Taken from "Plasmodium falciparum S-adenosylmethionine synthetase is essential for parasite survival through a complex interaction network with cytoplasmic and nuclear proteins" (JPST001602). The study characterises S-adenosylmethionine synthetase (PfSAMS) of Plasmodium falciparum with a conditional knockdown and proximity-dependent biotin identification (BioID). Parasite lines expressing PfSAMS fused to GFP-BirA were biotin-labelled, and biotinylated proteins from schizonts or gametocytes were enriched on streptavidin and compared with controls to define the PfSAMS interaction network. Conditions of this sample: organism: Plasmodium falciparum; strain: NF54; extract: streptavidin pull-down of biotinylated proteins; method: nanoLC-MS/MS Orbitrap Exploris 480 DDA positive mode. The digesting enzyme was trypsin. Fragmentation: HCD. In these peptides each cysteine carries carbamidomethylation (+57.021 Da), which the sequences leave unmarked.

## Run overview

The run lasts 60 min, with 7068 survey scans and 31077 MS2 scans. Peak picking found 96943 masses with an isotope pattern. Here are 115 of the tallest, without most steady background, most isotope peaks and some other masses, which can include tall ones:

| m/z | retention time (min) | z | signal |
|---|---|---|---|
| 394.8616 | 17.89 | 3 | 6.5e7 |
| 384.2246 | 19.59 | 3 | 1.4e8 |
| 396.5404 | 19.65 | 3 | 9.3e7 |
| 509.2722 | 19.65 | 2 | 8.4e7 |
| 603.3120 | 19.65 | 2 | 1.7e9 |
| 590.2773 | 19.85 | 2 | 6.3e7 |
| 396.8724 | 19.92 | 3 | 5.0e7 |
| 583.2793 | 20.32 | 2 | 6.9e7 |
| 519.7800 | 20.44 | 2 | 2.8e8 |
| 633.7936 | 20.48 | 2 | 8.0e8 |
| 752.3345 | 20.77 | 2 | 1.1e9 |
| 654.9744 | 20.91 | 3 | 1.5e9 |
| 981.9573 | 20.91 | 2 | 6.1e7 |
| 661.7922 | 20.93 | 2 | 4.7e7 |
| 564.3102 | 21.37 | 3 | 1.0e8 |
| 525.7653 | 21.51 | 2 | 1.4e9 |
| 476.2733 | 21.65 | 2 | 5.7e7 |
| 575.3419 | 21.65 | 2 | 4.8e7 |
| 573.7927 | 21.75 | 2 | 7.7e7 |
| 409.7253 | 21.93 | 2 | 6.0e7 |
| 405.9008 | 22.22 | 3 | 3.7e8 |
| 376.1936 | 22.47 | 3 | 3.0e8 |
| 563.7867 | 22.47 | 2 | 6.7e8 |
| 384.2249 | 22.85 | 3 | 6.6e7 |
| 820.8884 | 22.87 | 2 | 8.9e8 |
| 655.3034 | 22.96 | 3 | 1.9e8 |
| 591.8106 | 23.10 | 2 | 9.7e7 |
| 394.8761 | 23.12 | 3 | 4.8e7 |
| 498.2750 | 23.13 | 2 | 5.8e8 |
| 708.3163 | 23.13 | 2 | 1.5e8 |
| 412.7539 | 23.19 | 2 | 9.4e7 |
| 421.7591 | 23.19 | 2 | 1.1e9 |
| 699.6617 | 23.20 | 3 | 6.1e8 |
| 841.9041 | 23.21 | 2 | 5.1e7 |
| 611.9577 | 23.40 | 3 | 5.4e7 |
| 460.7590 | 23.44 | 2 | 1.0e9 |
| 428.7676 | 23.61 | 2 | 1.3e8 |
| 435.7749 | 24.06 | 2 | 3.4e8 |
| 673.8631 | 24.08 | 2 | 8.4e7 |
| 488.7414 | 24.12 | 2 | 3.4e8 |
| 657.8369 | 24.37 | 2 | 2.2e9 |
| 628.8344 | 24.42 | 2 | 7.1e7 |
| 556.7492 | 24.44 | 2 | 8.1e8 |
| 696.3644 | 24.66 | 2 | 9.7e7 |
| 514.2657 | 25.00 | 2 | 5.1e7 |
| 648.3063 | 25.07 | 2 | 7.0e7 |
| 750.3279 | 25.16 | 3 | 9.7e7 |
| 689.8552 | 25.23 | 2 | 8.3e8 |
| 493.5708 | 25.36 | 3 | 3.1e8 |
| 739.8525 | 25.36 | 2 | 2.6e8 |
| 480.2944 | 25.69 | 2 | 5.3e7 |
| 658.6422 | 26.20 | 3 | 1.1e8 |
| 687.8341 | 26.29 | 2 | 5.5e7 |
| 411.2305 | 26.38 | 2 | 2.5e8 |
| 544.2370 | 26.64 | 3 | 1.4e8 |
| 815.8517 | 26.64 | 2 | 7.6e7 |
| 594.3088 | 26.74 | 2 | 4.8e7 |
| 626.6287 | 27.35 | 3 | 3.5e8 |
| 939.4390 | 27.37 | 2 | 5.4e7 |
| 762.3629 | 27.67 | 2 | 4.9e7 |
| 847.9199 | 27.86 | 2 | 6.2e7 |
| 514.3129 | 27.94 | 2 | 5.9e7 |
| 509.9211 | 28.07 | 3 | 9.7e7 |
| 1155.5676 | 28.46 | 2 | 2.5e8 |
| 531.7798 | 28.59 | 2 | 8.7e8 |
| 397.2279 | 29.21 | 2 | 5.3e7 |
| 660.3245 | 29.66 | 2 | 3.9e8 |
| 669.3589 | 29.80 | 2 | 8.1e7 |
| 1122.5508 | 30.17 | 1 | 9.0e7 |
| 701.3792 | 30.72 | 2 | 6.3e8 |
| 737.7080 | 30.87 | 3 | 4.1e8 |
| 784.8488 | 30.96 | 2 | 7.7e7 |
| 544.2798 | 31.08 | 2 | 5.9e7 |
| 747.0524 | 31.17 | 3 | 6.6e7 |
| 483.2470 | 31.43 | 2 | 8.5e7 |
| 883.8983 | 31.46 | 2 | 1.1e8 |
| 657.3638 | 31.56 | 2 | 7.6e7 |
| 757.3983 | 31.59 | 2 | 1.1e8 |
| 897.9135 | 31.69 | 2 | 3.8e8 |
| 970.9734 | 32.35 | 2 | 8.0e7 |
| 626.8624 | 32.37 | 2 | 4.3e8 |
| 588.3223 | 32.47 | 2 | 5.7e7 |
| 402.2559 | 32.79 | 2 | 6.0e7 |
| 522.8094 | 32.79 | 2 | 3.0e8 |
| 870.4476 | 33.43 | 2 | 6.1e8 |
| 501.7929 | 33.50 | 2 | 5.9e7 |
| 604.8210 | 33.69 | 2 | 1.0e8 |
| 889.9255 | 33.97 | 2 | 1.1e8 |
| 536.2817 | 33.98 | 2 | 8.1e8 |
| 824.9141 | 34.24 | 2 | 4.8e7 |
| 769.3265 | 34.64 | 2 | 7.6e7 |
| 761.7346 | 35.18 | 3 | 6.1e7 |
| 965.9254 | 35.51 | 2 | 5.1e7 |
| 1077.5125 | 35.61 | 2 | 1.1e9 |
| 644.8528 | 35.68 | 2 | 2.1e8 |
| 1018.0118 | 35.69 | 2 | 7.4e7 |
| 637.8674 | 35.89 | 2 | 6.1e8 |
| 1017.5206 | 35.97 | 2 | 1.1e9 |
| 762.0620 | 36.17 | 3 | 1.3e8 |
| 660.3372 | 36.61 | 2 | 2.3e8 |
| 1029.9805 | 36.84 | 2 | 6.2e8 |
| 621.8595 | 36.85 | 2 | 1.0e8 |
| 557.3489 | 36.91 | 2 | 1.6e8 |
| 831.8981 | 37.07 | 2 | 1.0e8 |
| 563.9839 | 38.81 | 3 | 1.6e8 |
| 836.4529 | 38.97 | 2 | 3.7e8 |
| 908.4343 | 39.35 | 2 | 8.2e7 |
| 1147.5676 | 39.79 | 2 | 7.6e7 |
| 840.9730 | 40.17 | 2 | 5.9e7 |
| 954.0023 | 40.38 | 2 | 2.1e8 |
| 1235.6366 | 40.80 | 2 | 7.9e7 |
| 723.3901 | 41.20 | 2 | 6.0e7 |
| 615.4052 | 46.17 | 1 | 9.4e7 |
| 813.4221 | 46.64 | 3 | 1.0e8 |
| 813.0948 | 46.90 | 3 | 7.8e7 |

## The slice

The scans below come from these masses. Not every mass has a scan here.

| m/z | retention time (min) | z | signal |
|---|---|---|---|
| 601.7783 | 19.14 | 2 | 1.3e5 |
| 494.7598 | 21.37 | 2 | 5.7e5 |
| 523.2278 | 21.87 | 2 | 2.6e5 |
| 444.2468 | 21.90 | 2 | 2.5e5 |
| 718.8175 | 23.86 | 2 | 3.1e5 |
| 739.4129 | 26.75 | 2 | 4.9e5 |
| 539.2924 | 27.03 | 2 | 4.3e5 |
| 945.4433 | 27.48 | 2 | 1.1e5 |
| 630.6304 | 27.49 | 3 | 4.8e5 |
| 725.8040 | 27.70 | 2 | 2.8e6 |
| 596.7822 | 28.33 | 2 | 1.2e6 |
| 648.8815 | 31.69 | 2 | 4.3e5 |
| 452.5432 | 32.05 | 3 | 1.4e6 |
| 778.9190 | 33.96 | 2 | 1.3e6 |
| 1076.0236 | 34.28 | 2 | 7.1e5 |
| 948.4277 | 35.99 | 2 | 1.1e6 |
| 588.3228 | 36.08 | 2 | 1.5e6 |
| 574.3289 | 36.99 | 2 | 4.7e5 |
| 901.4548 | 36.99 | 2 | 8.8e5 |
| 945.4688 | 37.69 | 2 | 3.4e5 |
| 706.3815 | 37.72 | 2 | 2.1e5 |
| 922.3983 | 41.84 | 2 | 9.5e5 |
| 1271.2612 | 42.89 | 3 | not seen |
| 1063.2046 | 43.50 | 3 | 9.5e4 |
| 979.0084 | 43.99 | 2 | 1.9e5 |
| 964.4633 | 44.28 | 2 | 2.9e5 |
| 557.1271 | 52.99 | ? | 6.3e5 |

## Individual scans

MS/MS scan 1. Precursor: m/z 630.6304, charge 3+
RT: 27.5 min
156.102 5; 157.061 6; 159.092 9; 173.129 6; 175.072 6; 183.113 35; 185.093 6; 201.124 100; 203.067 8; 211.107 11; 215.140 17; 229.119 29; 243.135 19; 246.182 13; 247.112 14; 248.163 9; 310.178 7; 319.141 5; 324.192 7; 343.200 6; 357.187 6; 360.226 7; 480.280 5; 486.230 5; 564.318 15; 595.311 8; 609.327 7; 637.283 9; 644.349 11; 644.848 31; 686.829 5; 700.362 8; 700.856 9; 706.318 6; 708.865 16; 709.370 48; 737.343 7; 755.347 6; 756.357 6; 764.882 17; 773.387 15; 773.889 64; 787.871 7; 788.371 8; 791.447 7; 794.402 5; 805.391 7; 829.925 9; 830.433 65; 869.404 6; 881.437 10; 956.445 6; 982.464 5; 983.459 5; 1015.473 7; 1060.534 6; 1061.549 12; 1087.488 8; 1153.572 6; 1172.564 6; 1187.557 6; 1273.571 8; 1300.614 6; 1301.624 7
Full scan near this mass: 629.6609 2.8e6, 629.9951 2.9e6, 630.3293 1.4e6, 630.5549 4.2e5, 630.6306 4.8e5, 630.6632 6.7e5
Ranking:
* SDITTVWMNHNDEVTK, 90%
Fragment matches:
mz,ion
159.09,W immonium
175.07,a2
203.07,b2
248.16,y2
637.28,y10^2
686.83,y11^2
737.34,y12^2
787.87,y13^2
788.37,y13^2 M+1
956.45,y8
1087.49,y9
1273.57,y10

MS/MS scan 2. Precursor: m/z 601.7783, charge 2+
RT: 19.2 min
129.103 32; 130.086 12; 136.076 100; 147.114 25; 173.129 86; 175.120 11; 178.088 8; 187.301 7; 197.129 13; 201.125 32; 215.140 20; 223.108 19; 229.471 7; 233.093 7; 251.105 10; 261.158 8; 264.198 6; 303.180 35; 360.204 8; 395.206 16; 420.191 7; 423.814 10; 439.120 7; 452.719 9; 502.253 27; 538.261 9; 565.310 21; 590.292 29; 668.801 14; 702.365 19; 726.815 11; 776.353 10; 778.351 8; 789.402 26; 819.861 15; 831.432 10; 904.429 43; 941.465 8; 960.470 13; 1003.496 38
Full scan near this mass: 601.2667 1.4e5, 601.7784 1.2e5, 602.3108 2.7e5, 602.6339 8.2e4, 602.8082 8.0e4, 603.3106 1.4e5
Ranking: unassigned
Several fragments fit a peptide of similar m/z: SIVDSHVQYR, charge 2, m/z 602.31; its peaks: y1 175.12, b2 201.13, b5 502.25, y4 565.31, y5 702.37, y6 789.40, y7 904.43, y8 1003.50

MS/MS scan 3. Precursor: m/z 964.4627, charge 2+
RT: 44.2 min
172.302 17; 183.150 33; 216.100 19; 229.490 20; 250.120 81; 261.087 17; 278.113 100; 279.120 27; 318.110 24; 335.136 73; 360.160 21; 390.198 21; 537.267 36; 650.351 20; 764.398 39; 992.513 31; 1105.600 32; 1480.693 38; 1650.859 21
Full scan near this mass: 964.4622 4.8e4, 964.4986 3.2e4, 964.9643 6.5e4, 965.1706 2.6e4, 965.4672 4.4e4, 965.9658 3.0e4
Ranking:
* NYGIEDMLDINIFNEK, 99%
Fragment matches:
mz,ion
250.12,a2
261.09,b2-NH3
278.11,b2
318.11,b3-NH3
335.14,b3
360.16,int DML
390.20,y3
537.27,y4
650.35,y5
764.40,y6
992.51,y8
1105.60,y9
1480.69,y12

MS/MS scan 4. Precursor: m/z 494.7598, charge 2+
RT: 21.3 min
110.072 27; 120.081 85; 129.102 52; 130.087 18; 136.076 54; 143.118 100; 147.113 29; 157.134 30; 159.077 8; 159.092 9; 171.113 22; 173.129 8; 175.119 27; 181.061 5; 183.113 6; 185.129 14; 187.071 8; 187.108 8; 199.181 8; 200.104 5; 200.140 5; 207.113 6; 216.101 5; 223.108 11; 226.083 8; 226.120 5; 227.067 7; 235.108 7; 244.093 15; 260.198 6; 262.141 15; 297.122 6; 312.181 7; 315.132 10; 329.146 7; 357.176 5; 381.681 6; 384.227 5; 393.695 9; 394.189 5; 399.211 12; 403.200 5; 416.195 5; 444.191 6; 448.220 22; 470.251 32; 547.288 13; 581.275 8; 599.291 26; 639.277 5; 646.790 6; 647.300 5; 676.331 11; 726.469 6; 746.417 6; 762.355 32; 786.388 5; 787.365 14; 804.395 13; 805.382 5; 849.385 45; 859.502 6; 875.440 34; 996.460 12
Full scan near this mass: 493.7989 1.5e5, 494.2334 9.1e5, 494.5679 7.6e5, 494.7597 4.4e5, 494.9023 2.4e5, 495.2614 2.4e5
Ranking:
* IAQEVWDK, 99%
Fragment matches:
mz,ion
129.10,y1-H2O
130.09,y1-NH3
147.11,y1
157.13,a2
159.09,W immonium
185.13,b2
262.14,y2
329.15,int AQE
357.18,int QEV
393.70,y6-H2O^2
394.19,y6-NH3^2
448.22,y3
547.29,y4
676.33,y5
787.37,y6-NH3
804.40,y6
Another precursor seems to contribute: AVQDAFSYEASHR, charge 3, m/z 494.23; its peaks: b2 171.11, y1 175.12, y2 312.18, y3 399.21, y4 470.25, y5 599.29, y6 762.36, y7 849.39, y8 996.46

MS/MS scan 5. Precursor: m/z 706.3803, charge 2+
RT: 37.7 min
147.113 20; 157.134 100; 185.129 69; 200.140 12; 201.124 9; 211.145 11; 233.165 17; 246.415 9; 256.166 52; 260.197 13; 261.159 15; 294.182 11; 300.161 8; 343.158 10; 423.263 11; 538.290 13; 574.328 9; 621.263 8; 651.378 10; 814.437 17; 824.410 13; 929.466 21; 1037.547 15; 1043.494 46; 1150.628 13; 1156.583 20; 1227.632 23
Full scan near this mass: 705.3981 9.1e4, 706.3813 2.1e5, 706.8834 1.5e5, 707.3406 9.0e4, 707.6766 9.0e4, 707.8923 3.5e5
Ranking:
* ALAINDYIDYLK, 99%
Fragment matches:
mz,ion
147.11,y1
157.13,a2
185.13,b2
256.17,b3
260.20,y2
423.26,y3
538.29,y4
651.38,y5
814.44,y6
929.47,y7
1043.49,y8
1156.58,y9
1227.63,y10

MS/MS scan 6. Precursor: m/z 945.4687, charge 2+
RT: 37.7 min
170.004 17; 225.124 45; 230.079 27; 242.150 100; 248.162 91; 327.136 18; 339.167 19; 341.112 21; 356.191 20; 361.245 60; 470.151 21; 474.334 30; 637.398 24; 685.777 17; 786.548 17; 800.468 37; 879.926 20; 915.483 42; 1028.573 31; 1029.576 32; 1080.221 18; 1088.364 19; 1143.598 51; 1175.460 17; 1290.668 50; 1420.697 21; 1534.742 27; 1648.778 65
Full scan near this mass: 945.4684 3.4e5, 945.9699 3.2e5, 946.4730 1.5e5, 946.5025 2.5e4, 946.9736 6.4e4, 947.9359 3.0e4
Ranking:
* IQNDEFDLDYYIITK, 99%
Fragment matches:
mz,ion
225.12,b2-NH3
230.08,int ND
242.15,b2
248.16,y2
327.14,int YY
339.17,b3-NH3
356.19,b3
361.25,y3
474.33,y4
637.40,y5
800.47,y6
879.93,y14-H2O^2
915.48,y7
1028.57,y8
1029.58,y8 M+1
1143.60,y9
1290.67,y10
1534.74,y12
1648.78,y13

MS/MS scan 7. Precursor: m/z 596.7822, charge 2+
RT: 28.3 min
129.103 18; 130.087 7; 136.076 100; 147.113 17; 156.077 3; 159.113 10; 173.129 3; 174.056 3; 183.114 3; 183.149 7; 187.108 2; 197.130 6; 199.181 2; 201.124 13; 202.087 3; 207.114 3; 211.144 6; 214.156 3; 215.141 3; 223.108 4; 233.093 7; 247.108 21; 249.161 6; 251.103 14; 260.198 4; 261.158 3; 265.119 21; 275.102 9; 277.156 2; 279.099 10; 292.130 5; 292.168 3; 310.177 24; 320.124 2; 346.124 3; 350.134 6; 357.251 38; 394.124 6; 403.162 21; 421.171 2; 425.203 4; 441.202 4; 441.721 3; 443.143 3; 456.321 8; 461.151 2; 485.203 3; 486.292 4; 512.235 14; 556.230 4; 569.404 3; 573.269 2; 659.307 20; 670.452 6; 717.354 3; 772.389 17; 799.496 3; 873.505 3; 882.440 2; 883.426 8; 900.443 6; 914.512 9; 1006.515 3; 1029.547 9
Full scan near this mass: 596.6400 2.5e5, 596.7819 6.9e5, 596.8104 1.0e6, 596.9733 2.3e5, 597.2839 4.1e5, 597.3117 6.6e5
Ranking:
* EYQLFSDYK, 99%
Fragment matches:
mz,ion
129.10,y1-H2O
130.09,y1-NH3
136.08,Y immonium
147.11,y1
261.16,int LF
265.12,a2
275.10,b2-H2O
292.13,int YQ
292.17,y2-H2O
310.18,y2
350.13,int FSD
403.16,b3-H2O
421.17,b3
425.20,y3
441.72,y7-H2O^2
512.24,y4
659.31,y5
772.39,y6
882.44,y7-H2O
883.43,y7-NH3
900.44,y7
Another precursor seems to contribute: YDDETIVPLK, charge 2, m/z 596.81; its peaks: y2 260.20, b2 279.10, y3 357.25, b3 394.12, y4 456.32, y5 569.40, y6 670.45, y7 799.50, y9 1029.55

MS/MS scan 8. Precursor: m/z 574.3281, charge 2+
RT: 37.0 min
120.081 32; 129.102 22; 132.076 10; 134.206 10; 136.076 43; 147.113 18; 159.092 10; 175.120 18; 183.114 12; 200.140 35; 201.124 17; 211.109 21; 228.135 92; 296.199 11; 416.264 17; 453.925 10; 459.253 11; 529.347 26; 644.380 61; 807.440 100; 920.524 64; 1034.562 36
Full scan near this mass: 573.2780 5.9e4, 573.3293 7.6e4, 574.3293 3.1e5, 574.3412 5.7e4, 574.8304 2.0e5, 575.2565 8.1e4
Ranking:
* INIYDILQR, 99%
Fragment matches:
mz,ion
136.08,Y immonium
175.12,y1
200.14,a2
211.11,b2-NH3
228.14,b2
416.26,y3
529.35,y4
644.38,y5
807.44,y6
920.52,y7
1034.56,y8

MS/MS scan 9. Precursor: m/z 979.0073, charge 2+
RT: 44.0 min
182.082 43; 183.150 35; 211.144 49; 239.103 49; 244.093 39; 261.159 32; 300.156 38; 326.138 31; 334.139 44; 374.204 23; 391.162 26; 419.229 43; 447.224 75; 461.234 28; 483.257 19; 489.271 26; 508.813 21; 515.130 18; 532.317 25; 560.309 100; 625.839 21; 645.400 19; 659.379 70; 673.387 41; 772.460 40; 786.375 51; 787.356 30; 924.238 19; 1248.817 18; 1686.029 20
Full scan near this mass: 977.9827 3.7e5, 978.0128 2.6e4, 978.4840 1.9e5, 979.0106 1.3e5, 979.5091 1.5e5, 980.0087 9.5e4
Ranking:
* IADFIIVVGDQPIYSSGY, 50%
* IADFLIVVGDQPIYSSGY, 50%
Fragment matches for the leading candidate:
mz,ion
182.08,y1
183.15,int PI-CO
211.14,int PI
239.10,y2
244.09,int DQ
261.16,int FI
300.16,b3
326.14,y3
334.14,int ADF
419.23,a4
447.22,b4
489.27,int DFII
532.32,a5
560.31,b5
645.40,a6
673.39,b6
772.46,b7
786.38,y7

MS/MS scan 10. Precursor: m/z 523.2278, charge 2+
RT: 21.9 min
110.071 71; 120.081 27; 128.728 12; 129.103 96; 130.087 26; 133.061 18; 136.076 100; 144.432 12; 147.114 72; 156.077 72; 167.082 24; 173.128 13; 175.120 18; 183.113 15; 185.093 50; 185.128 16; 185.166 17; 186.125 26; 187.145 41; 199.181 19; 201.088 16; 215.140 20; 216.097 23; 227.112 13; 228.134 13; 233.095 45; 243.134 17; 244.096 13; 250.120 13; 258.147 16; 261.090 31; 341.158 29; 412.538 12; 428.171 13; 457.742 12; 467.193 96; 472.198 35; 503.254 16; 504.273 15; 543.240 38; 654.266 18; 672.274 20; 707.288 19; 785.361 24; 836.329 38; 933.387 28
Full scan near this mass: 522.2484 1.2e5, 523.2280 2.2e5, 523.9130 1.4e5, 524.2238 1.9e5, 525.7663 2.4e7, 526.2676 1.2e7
Ranking:
* EMIEAMGGAH, 99%
Fragment matches:
mz,ion
110.07,H immonium
156.08,y1
227.11,y2
233.10,a2
261.09,b2
341.16,y4
472.20,y5
543.24,y6
654.27,y7-H2O
672.27,y7
785.36,y8

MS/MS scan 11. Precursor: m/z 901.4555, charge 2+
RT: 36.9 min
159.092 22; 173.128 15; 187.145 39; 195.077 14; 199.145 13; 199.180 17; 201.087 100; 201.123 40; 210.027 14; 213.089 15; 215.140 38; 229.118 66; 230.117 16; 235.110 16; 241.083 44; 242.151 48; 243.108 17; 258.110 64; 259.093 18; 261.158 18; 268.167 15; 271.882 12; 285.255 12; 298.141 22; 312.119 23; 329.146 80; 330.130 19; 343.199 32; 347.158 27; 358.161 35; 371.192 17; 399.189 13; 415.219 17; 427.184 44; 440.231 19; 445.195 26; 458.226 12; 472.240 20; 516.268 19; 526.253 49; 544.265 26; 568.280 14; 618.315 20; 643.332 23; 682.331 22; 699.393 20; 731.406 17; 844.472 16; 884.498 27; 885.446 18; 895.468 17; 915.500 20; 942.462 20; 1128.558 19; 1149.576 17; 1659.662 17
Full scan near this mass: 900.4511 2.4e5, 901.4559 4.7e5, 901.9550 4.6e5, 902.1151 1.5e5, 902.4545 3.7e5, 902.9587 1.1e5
Ranking:
* VEESVVNQGWITLQEA, 99%
Fragment matches:
mz,ion
159.09,W immonium
187.15,int IT-CO
199.15,int VV
201.09,y2-H2O
201.12,a2
215.14,int IT
229.12,b2
230.12,int QE-CO
241.08,int EE-H2O
242.15,int LQ
258.11,int QE
259.09,int EE
329.15,y3-H2O
330.13,y3-NH3
343.20,int TLQ
347.16,y3
358.16,b3
371.19,int LQE
415.22,int ESVV
427.18,b4-H2O
445.20,b4
472.24,int TLQE
516.27,a5
526.25,b5-H2O
544.27,b5
643.33,b6
885.45,b8
942.46,b9
1128.56,b10

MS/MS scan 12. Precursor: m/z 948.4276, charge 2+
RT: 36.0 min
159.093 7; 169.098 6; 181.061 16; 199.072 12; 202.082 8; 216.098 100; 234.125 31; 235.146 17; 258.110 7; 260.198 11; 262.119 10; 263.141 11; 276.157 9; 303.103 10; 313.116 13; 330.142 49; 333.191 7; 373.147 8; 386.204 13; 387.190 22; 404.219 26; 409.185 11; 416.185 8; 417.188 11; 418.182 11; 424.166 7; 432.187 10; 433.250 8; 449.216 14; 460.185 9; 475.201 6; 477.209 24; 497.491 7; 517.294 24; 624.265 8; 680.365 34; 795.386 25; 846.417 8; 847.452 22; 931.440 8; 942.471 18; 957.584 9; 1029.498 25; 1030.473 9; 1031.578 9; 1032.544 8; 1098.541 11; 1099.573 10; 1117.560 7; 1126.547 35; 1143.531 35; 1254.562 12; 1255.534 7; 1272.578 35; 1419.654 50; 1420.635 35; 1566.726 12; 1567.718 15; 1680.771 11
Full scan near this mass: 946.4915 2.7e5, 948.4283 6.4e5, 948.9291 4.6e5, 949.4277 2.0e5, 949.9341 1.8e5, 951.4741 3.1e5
Ranking:
* SQNFFENSFDYLQEK, 99%
Fragment matches:
mz,ion
199.07,b2-NH3
202.08,int NS
216.10,b2
234.13,int NF-CO
258.11,int QE
262.12,int NF
276.16,y2
313.12,b3-NH3
330.14,b3
386.20,y3-H2O
387.19,y3-NH3
404.22,y3
449.22,a4
460.19,b4-NH3
477.21,b4
517.29,y4
624.27,b5
680.37,y5
795.39,y6
942.47,y7
1029.50,y8
1143.53,y9
1254.56,y10-H2O
1255.53,y10-NH3
1272.58,y10
1419.65,y11
1566.73,y12
1567.72,y12 M+1
1680.77,y13

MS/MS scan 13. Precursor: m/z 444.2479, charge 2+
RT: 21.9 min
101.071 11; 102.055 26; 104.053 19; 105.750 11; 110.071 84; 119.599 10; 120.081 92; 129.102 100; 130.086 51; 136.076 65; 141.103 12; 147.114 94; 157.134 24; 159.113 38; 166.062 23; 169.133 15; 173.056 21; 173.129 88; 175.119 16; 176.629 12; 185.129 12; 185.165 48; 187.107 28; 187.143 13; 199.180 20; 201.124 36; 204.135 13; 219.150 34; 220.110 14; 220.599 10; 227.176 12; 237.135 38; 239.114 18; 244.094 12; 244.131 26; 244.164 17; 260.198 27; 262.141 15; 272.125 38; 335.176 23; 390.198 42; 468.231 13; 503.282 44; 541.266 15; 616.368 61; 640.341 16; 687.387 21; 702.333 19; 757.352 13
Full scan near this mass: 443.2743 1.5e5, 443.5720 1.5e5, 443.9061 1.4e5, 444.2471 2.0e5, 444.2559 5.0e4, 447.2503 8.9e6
Ranking:
* DGVILGADK, 99%
Fragment matches:
mz,ion
129.10,y1-H2O
130.09,y1-NH3
147.11,y1
173.06,b2
244.09,int GAD
244.13,a3
262.14,y2
272.13,b3
390.20,y4
503.28,y5
616.37,y6

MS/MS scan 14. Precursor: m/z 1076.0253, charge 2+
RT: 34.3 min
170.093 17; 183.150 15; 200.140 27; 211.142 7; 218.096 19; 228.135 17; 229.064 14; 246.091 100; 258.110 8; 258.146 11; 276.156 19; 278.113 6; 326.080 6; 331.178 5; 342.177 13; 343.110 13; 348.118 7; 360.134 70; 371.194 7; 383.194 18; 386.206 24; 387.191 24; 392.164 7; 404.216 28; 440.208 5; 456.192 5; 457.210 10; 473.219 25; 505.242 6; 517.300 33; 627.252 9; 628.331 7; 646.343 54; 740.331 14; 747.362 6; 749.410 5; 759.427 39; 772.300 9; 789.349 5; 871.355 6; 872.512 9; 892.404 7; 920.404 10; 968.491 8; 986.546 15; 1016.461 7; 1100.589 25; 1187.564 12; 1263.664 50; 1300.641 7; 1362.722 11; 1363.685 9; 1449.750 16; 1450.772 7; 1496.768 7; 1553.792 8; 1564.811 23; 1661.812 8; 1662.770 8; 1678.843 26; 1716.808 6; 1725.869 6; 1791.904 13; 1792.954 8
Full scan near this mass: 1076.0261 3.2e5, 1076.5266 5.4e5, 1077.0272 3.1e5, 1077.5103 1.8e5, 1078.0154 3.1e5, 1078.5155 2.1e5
Ranking:
* NMNINDSVYNNIIEIQEK, 99%
Fragment matches:
mz,ion
200.14,int NI-CO
218.10,a2
228.14,int NI
229.06,b2-NH3
246.09,b2
258.11,int QE
258.15,y2-H2O
276.16,y2
278.11,int YN
342.18,int NIN
343.11,b3-NH3
360.13,b3
371.19,int EIQ
386.21,y3-H2O
387.19,y3-NH3
404.22,y3
456.19,b4-NH3
473.22,b4
505.24,int YNNI
517.30,y4
628.33,y5-H2O
646.34,y5
759.43,y6
772.30,b7-NH3
871.36,b8-NH3
872.51,y7
986.55,y8
1100.59,y9
1263.66,y10
1362.72,y11
1449.75,y12
1661.81,y14-NH3
1678.84,y14
1791.90,y15

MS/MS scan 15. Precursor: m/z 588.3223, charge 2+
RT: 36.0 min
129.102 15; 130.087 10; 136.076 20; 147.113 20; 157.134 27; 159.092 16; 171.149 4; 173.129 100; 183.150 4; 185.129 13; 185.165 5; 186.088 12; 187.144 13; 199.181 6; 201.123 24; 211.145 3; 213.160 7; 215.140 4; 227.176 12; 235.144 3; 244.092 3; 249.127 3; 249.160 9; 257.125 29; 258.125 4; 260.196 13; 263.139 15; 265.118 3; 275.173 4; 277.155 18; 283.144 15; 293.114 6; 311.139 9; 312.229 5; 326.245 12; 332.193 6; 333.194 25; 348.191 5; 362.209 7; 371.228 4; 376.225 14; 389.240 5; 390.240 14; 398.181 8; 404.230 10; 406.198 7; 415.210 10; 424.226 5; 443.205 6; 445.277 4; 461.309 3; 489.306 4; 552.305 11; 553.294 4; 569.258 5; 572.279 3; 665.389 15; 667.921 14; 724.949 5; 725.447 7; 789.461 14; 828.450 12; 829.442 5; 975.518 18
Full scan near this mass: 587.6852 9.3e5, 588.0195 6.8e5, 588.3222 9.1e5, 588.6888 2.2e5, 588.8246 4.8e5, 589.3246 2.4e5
Ranking:
* SIFYIYEIK, 99%
Fragment matches:
mz,ion
129.10,y1-H2O
130.09,y1-NH3
136.08,Y immonium
147.11,y1
173.13,a2
201.12,b2
260.20,y2
333.19,y5^2
348.19,b3
371.23,y3-H2O
389.24,y3
406.20,int IYE
424.23,int IFY
552.31,y4
569.26,int YIYE
665.39,y5
828.45,y6
975.52,y7

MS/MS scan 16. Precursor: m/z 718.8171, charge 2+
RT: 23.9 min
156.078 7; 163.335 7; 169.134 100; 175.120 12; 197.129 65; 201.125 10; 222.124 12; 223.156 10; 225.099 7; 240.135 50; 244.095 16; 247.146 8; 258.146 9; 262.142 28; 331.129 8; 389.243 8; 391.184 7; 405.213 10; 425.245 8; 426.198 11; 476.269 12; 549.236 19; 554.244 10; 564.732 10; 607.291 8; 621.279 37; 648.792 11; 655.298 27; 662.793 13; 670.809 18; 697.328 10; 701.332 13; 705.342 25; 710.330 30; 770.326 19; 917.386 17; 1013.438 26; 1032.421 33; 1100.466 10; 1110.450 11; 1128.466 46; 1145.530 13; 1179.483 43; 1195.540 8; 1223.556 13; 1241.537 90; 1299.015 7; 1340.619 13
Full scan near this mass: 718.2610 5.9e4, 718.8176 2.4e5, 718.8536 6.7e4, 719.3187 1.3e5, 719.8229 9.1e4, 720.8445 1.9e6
Ranking:
* EKFDFDTYEDK, 99%
Fragment matches:
mz,ion
240.14,b2-H2O
258.15,b2
262.14,y2
391.18,y3
405.21,b3
554.24,y4
655.30,y5
770.33,y6
917.39,y7
1032.42,y8
1179.48,y9

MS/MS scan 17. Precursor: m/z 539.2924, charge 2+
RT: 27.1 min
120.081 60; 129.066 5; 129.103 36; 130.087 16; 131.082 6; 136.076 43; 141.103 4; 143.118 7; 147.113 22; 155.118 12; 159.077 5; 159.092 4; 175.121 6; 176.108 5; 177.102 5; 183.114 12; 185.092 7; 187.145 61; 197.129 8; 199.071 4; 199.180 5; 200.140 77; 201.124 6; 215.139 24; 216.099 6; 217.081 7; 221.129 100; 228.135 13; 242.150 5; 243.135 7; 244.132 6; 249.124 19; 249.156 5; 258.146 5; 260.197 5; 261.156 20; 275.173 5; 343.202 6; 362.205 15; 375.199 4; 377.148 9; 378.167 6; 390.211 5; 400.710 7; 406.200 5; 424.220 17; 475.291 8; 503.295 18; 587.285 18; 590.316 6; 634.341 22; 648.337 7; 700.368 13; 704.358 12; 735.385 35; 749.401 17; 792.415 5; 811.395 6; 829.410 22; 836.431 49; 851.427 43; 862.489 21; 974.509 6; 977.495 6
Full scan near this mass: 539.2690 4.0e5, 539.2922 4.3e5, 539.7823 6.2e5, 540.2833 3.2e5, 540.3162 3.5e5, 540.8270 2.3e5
Ranking:
* AGITTMLNTR, 90%
Fragment matches:
mz,ion
129.07,b2
175.12,y1
242.15,b3
343.20,b4
390.21,y3
503.30,y4
634.34,y5
735.39,y6
836.43,y7
Another precursor seems to contribute: TFELYYNK, charge 2, m/z 539.27; its peaks: y1 147.11, b2 249.12, y2 261.16, b3 378.17, y3 424.22, y4 587.29, y5 700.37, y6 829.41

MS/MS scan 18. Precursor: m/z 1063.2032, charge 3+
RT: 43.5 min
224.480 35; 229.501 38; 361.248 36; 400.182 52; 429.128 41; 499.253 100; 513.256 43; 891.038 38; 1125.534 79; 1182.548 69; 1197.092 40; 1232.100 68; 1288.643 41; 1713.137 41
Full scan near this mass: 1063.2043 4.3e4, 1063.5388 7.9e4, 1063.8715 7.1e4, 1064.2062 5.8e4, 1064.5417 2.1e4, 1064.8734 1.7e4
Ranking:
* ANVDVIIVNGAISDIAQHFCDTNN[+0.9840]IMTLK, 35%
* ANVDVIIVNGAISDIAQHFCDTN[+0.9840]NIMTLK, 35%
* ANVDVIIVN[+0.9840]GAISDIAQHFCDTNNIMTLK, 10%
* ANVDVIIVNGAISDIAQ[+0.9840]HFCDTNNIMTLK, 5%
Fragment matches for the leading candidate:
mz,ion
361.25,y3
400.18,b4
499.25,b5
1125.53,y20^2
1182.55,y21^2
1232.10,y22^2
1288.64,y23^2

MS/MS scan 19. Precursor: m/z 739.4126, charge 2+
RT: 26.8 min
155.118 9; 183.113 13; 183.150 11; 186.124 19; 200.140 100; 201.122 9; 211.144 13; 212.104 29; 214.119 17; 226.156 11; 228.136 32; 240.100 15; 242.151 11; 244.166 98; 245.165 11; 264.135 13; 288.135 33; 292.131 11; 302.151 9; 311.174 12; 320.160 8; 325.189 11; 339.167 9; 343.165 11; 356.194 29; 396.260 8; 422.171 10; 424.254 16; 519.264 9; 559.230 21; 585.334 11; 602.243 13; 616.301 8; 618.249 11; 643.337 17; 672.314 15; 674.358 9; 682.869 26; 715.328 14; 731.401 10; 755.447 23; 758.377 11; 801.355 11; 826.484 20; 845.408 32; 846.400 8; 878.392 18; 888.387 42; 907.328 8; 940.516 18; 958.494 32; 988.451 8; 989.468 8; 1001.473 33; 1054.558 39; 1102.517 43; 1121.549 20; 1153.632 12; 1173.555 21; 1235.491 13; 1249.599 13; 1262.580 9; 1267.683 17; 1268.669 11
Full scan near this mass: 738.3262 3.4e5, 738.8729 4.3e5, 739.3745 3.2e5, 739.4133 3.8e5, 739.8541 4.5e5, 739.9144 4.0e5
Ranking:
* LPNVNNAGILNNPK, 99%
Fragment matches:
mz,ion
183.15,a2
211.14,b2
226.16,y2-H2O
242.15,int AGI
244.17,y2
311.17,int PNV
325.19,b3
356.19,int NAGI
396.26,a4
424.25,b4
519.26,y10-NH3^2
585.33,y5
674.36,y13-NH3^2
682.87,y13^2
755.45,y7
826.48,y8
940.52,y9
1054.56,y10
1153.63,y11
1267.68,y12

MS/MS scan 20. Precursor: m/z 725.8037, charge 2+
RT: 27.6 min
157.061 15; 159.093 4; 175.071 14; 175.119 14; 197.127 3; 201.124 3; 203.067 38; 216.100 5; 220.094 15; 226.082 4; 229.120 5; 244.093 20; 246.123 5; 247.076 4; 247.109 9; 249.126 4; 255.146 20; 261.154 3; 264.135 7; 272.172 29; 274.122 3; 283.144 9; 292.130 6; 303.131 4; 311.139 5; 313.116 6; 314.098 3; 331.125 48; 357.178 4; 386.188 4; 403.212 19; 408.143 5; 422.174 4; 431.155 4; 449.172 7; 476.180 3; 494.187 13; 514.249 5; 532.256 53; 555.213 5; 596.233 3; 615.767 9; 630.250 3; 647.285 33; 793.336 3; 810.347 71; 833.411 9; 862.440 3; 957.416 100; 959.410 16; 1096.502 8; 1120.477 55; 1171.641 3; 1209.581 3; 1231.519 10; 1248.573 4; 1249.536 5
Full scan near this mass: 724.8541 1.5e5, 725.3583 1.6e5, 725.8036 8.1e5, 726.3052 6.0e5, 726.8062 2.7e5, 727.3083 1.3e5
Ranking:
* SDQYFYDEMPR, 99%
Fragment matches:
mz,ion
175.07,a2
175.12,y1
203.07,b2
216.10,int DQ-CO
244.09,int DQ
255.15,y2-NH3
264.14,int QY-CO
272.17,y2
283.14,int YF-CO
292.13,int QY
303.13,a3
311.14,int YF
313.12,b3-H2O
314.10,b3-NH3
331.13,b3
386.19,y3-NH3
403.21,y3
408.14,int YDE
476.18,b4-H2O
494.19,b4
514.25,y4-H2O
532.26,y4
555.21,int FYDE
615.77,y9-H2O^2
630.25,y5-NH3
647.29,y5
810.35,y6
957.42,y7
1120.48,y8
1231.52,y9-NH3

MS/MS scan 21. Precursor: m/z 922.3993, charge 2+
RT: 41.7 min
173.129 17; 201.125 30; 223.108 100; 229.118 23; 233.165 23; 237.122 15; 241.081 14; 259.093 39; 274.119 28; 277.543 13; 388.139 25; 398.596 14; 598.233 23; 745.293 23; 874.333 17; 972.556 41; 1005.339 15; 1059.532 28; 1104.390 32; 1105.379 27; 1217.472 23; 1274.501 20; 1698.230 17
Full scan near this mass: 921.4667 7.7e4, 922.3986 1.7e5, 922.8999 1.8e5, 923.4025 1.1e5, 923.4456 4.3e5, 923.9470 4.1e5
Ranking:
* VEEEEEEDDLGFSLFG, 90%
Fragment matches:
mz,ion
201.13,a2
223.11,y2
229.12,b2
241.08,int EE-H2O
259.09,int EE
388.14,int EEE
598.23,b5-H2O
745.29,b6
874.33,b7
1104.39,b9
1217.47,b10
1274.50,b11

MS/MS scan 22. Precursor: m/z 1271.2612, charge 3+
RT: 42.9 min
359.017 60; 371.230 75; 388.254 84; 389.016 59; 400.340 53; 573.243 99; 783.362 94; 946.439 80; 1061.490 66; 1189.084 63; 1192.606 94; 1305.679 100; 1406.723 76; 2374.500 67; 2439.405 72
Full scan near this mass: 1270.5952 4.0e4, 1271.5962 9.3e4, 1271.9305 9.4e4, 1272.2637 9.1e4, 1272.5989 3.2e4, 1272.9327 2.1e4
Ranking:
* TPMENPIYNFTSFDSNSAQNFTINNSNDFIQIK, 60%
Fragment matches:
mz,ion
371.23,y3-NH3
388.25,y3
573.24,b5
783.36,b7
946.44,b8
1192.61,y10
1305.68,y11
1406.72,y12

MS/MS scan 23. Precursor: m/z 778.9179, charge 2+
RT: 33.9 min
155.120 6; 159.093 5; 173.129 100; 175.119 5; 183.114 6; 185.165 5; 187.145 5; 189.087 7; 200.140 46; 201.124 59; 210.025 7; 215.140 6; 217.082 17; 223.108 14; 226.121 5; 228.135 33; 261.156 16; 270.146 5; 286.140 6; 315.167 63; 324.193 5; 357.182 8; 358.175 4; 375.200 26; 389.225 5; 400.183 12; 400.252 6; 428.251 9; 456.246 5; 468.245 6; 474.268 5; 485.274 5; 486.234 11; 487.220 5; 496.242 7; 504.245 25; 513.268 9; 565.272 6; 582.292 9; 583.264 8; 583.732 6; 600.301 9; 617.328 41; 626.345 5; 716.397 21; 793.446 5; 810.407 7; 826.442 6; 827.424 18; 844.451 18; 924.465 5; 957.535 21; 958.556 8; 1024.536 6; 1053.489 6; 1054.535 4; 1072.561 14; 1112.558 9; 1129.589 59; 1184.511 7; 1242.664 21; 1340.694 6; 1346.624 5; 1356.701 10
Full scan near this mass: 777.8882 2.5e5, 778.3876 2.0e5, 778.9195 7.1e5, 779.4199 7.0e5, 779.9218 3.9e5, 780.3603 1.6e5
Ranking:
* SLNLGDIQVLENNK, 99%
Fragment matches:
mz,ion
173.13,a2
183.11,b2-H2O
200.14,int LN-CO
201.12,b2
228.14,int LN
261.16,y2
286.14,int LGD
315.17,b3
358.18,y3-NH3
375.20,y3
400.18,int NLGD
428.25,b4
456.25,int DIQV
468.25,b5-NH3
485.27,b5
486.23,y4-H2O
487.22,y4-NH3
504.25,y4
582.29,b6-H2O
583.26,b6-NH3
600.30,b6
617.33,y5
716.40,y6
826.44,y7-H2O
827.42,y7-NH3
844.45,y7
957.54,y8
1072.56,y9
1112.56,y10-NH3
1129.59,y10
1242.66,y11
1356.70,y12

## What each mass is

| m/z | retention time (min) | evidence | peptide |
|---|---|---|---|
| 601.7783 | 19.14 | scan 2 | no label |
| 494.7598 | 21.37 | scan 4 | IAQEVWDK |
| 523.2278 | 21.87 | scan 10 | EMIEAMGGAH |
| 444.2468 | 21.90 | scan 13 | DGVILGADK |
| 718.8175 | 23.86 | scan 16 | EKFDFDTYEDK |
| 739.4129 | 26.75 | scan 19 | LPNVNNAGILNNPK |
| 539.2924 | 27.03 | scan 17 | AGITTMLNTR |
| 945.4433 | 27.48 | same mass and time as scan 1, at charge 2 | SDITTVWMNHNDEVTK |
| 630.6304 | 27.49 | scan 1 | SDITTVWMNHNDEVTK |
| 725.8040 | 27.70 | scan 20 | SDQYFYDEMPR |
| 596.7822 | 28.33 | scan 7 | EYQLFSDYK |
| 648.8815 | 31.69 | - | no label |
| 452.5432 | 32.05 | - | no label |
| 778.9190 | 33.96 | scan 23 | SLNLGDIQVLENNK |
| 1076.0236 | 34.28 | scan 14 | NMNINDSVYNNIIEIQEK |
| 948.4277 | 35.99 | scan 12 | SQNFFENSFDYLQEK |
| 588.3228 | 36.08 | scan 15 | SIFYIYEIK |
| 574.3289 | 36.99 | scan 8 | INIYDILQR |
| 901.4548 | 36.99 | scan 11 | VEESVVNQGWITLQEA |
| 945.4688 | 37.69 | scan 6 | IQNDEFDLDYYIITK |
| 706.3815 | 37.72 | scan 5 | ALAINDYIDYLK |
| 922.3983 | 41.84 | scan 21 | VEEEEEEDDLGFSLFG |
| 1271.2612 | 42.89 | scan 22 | TPMENPIYNFTSFDSNSAQNFTINNSNDFIQIK (uncertain) |
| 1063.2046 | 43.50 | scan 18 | ANVDVIIVNGAISDIAQHFCDTNN[+0.9840]IMTLK (site uncertain) |
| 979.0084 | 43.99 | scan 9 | IADFIIVVGDQPIYSSGY (I or L uncertain) |
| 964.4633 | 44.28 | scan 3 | NYGIEDMLDINIFNEK |
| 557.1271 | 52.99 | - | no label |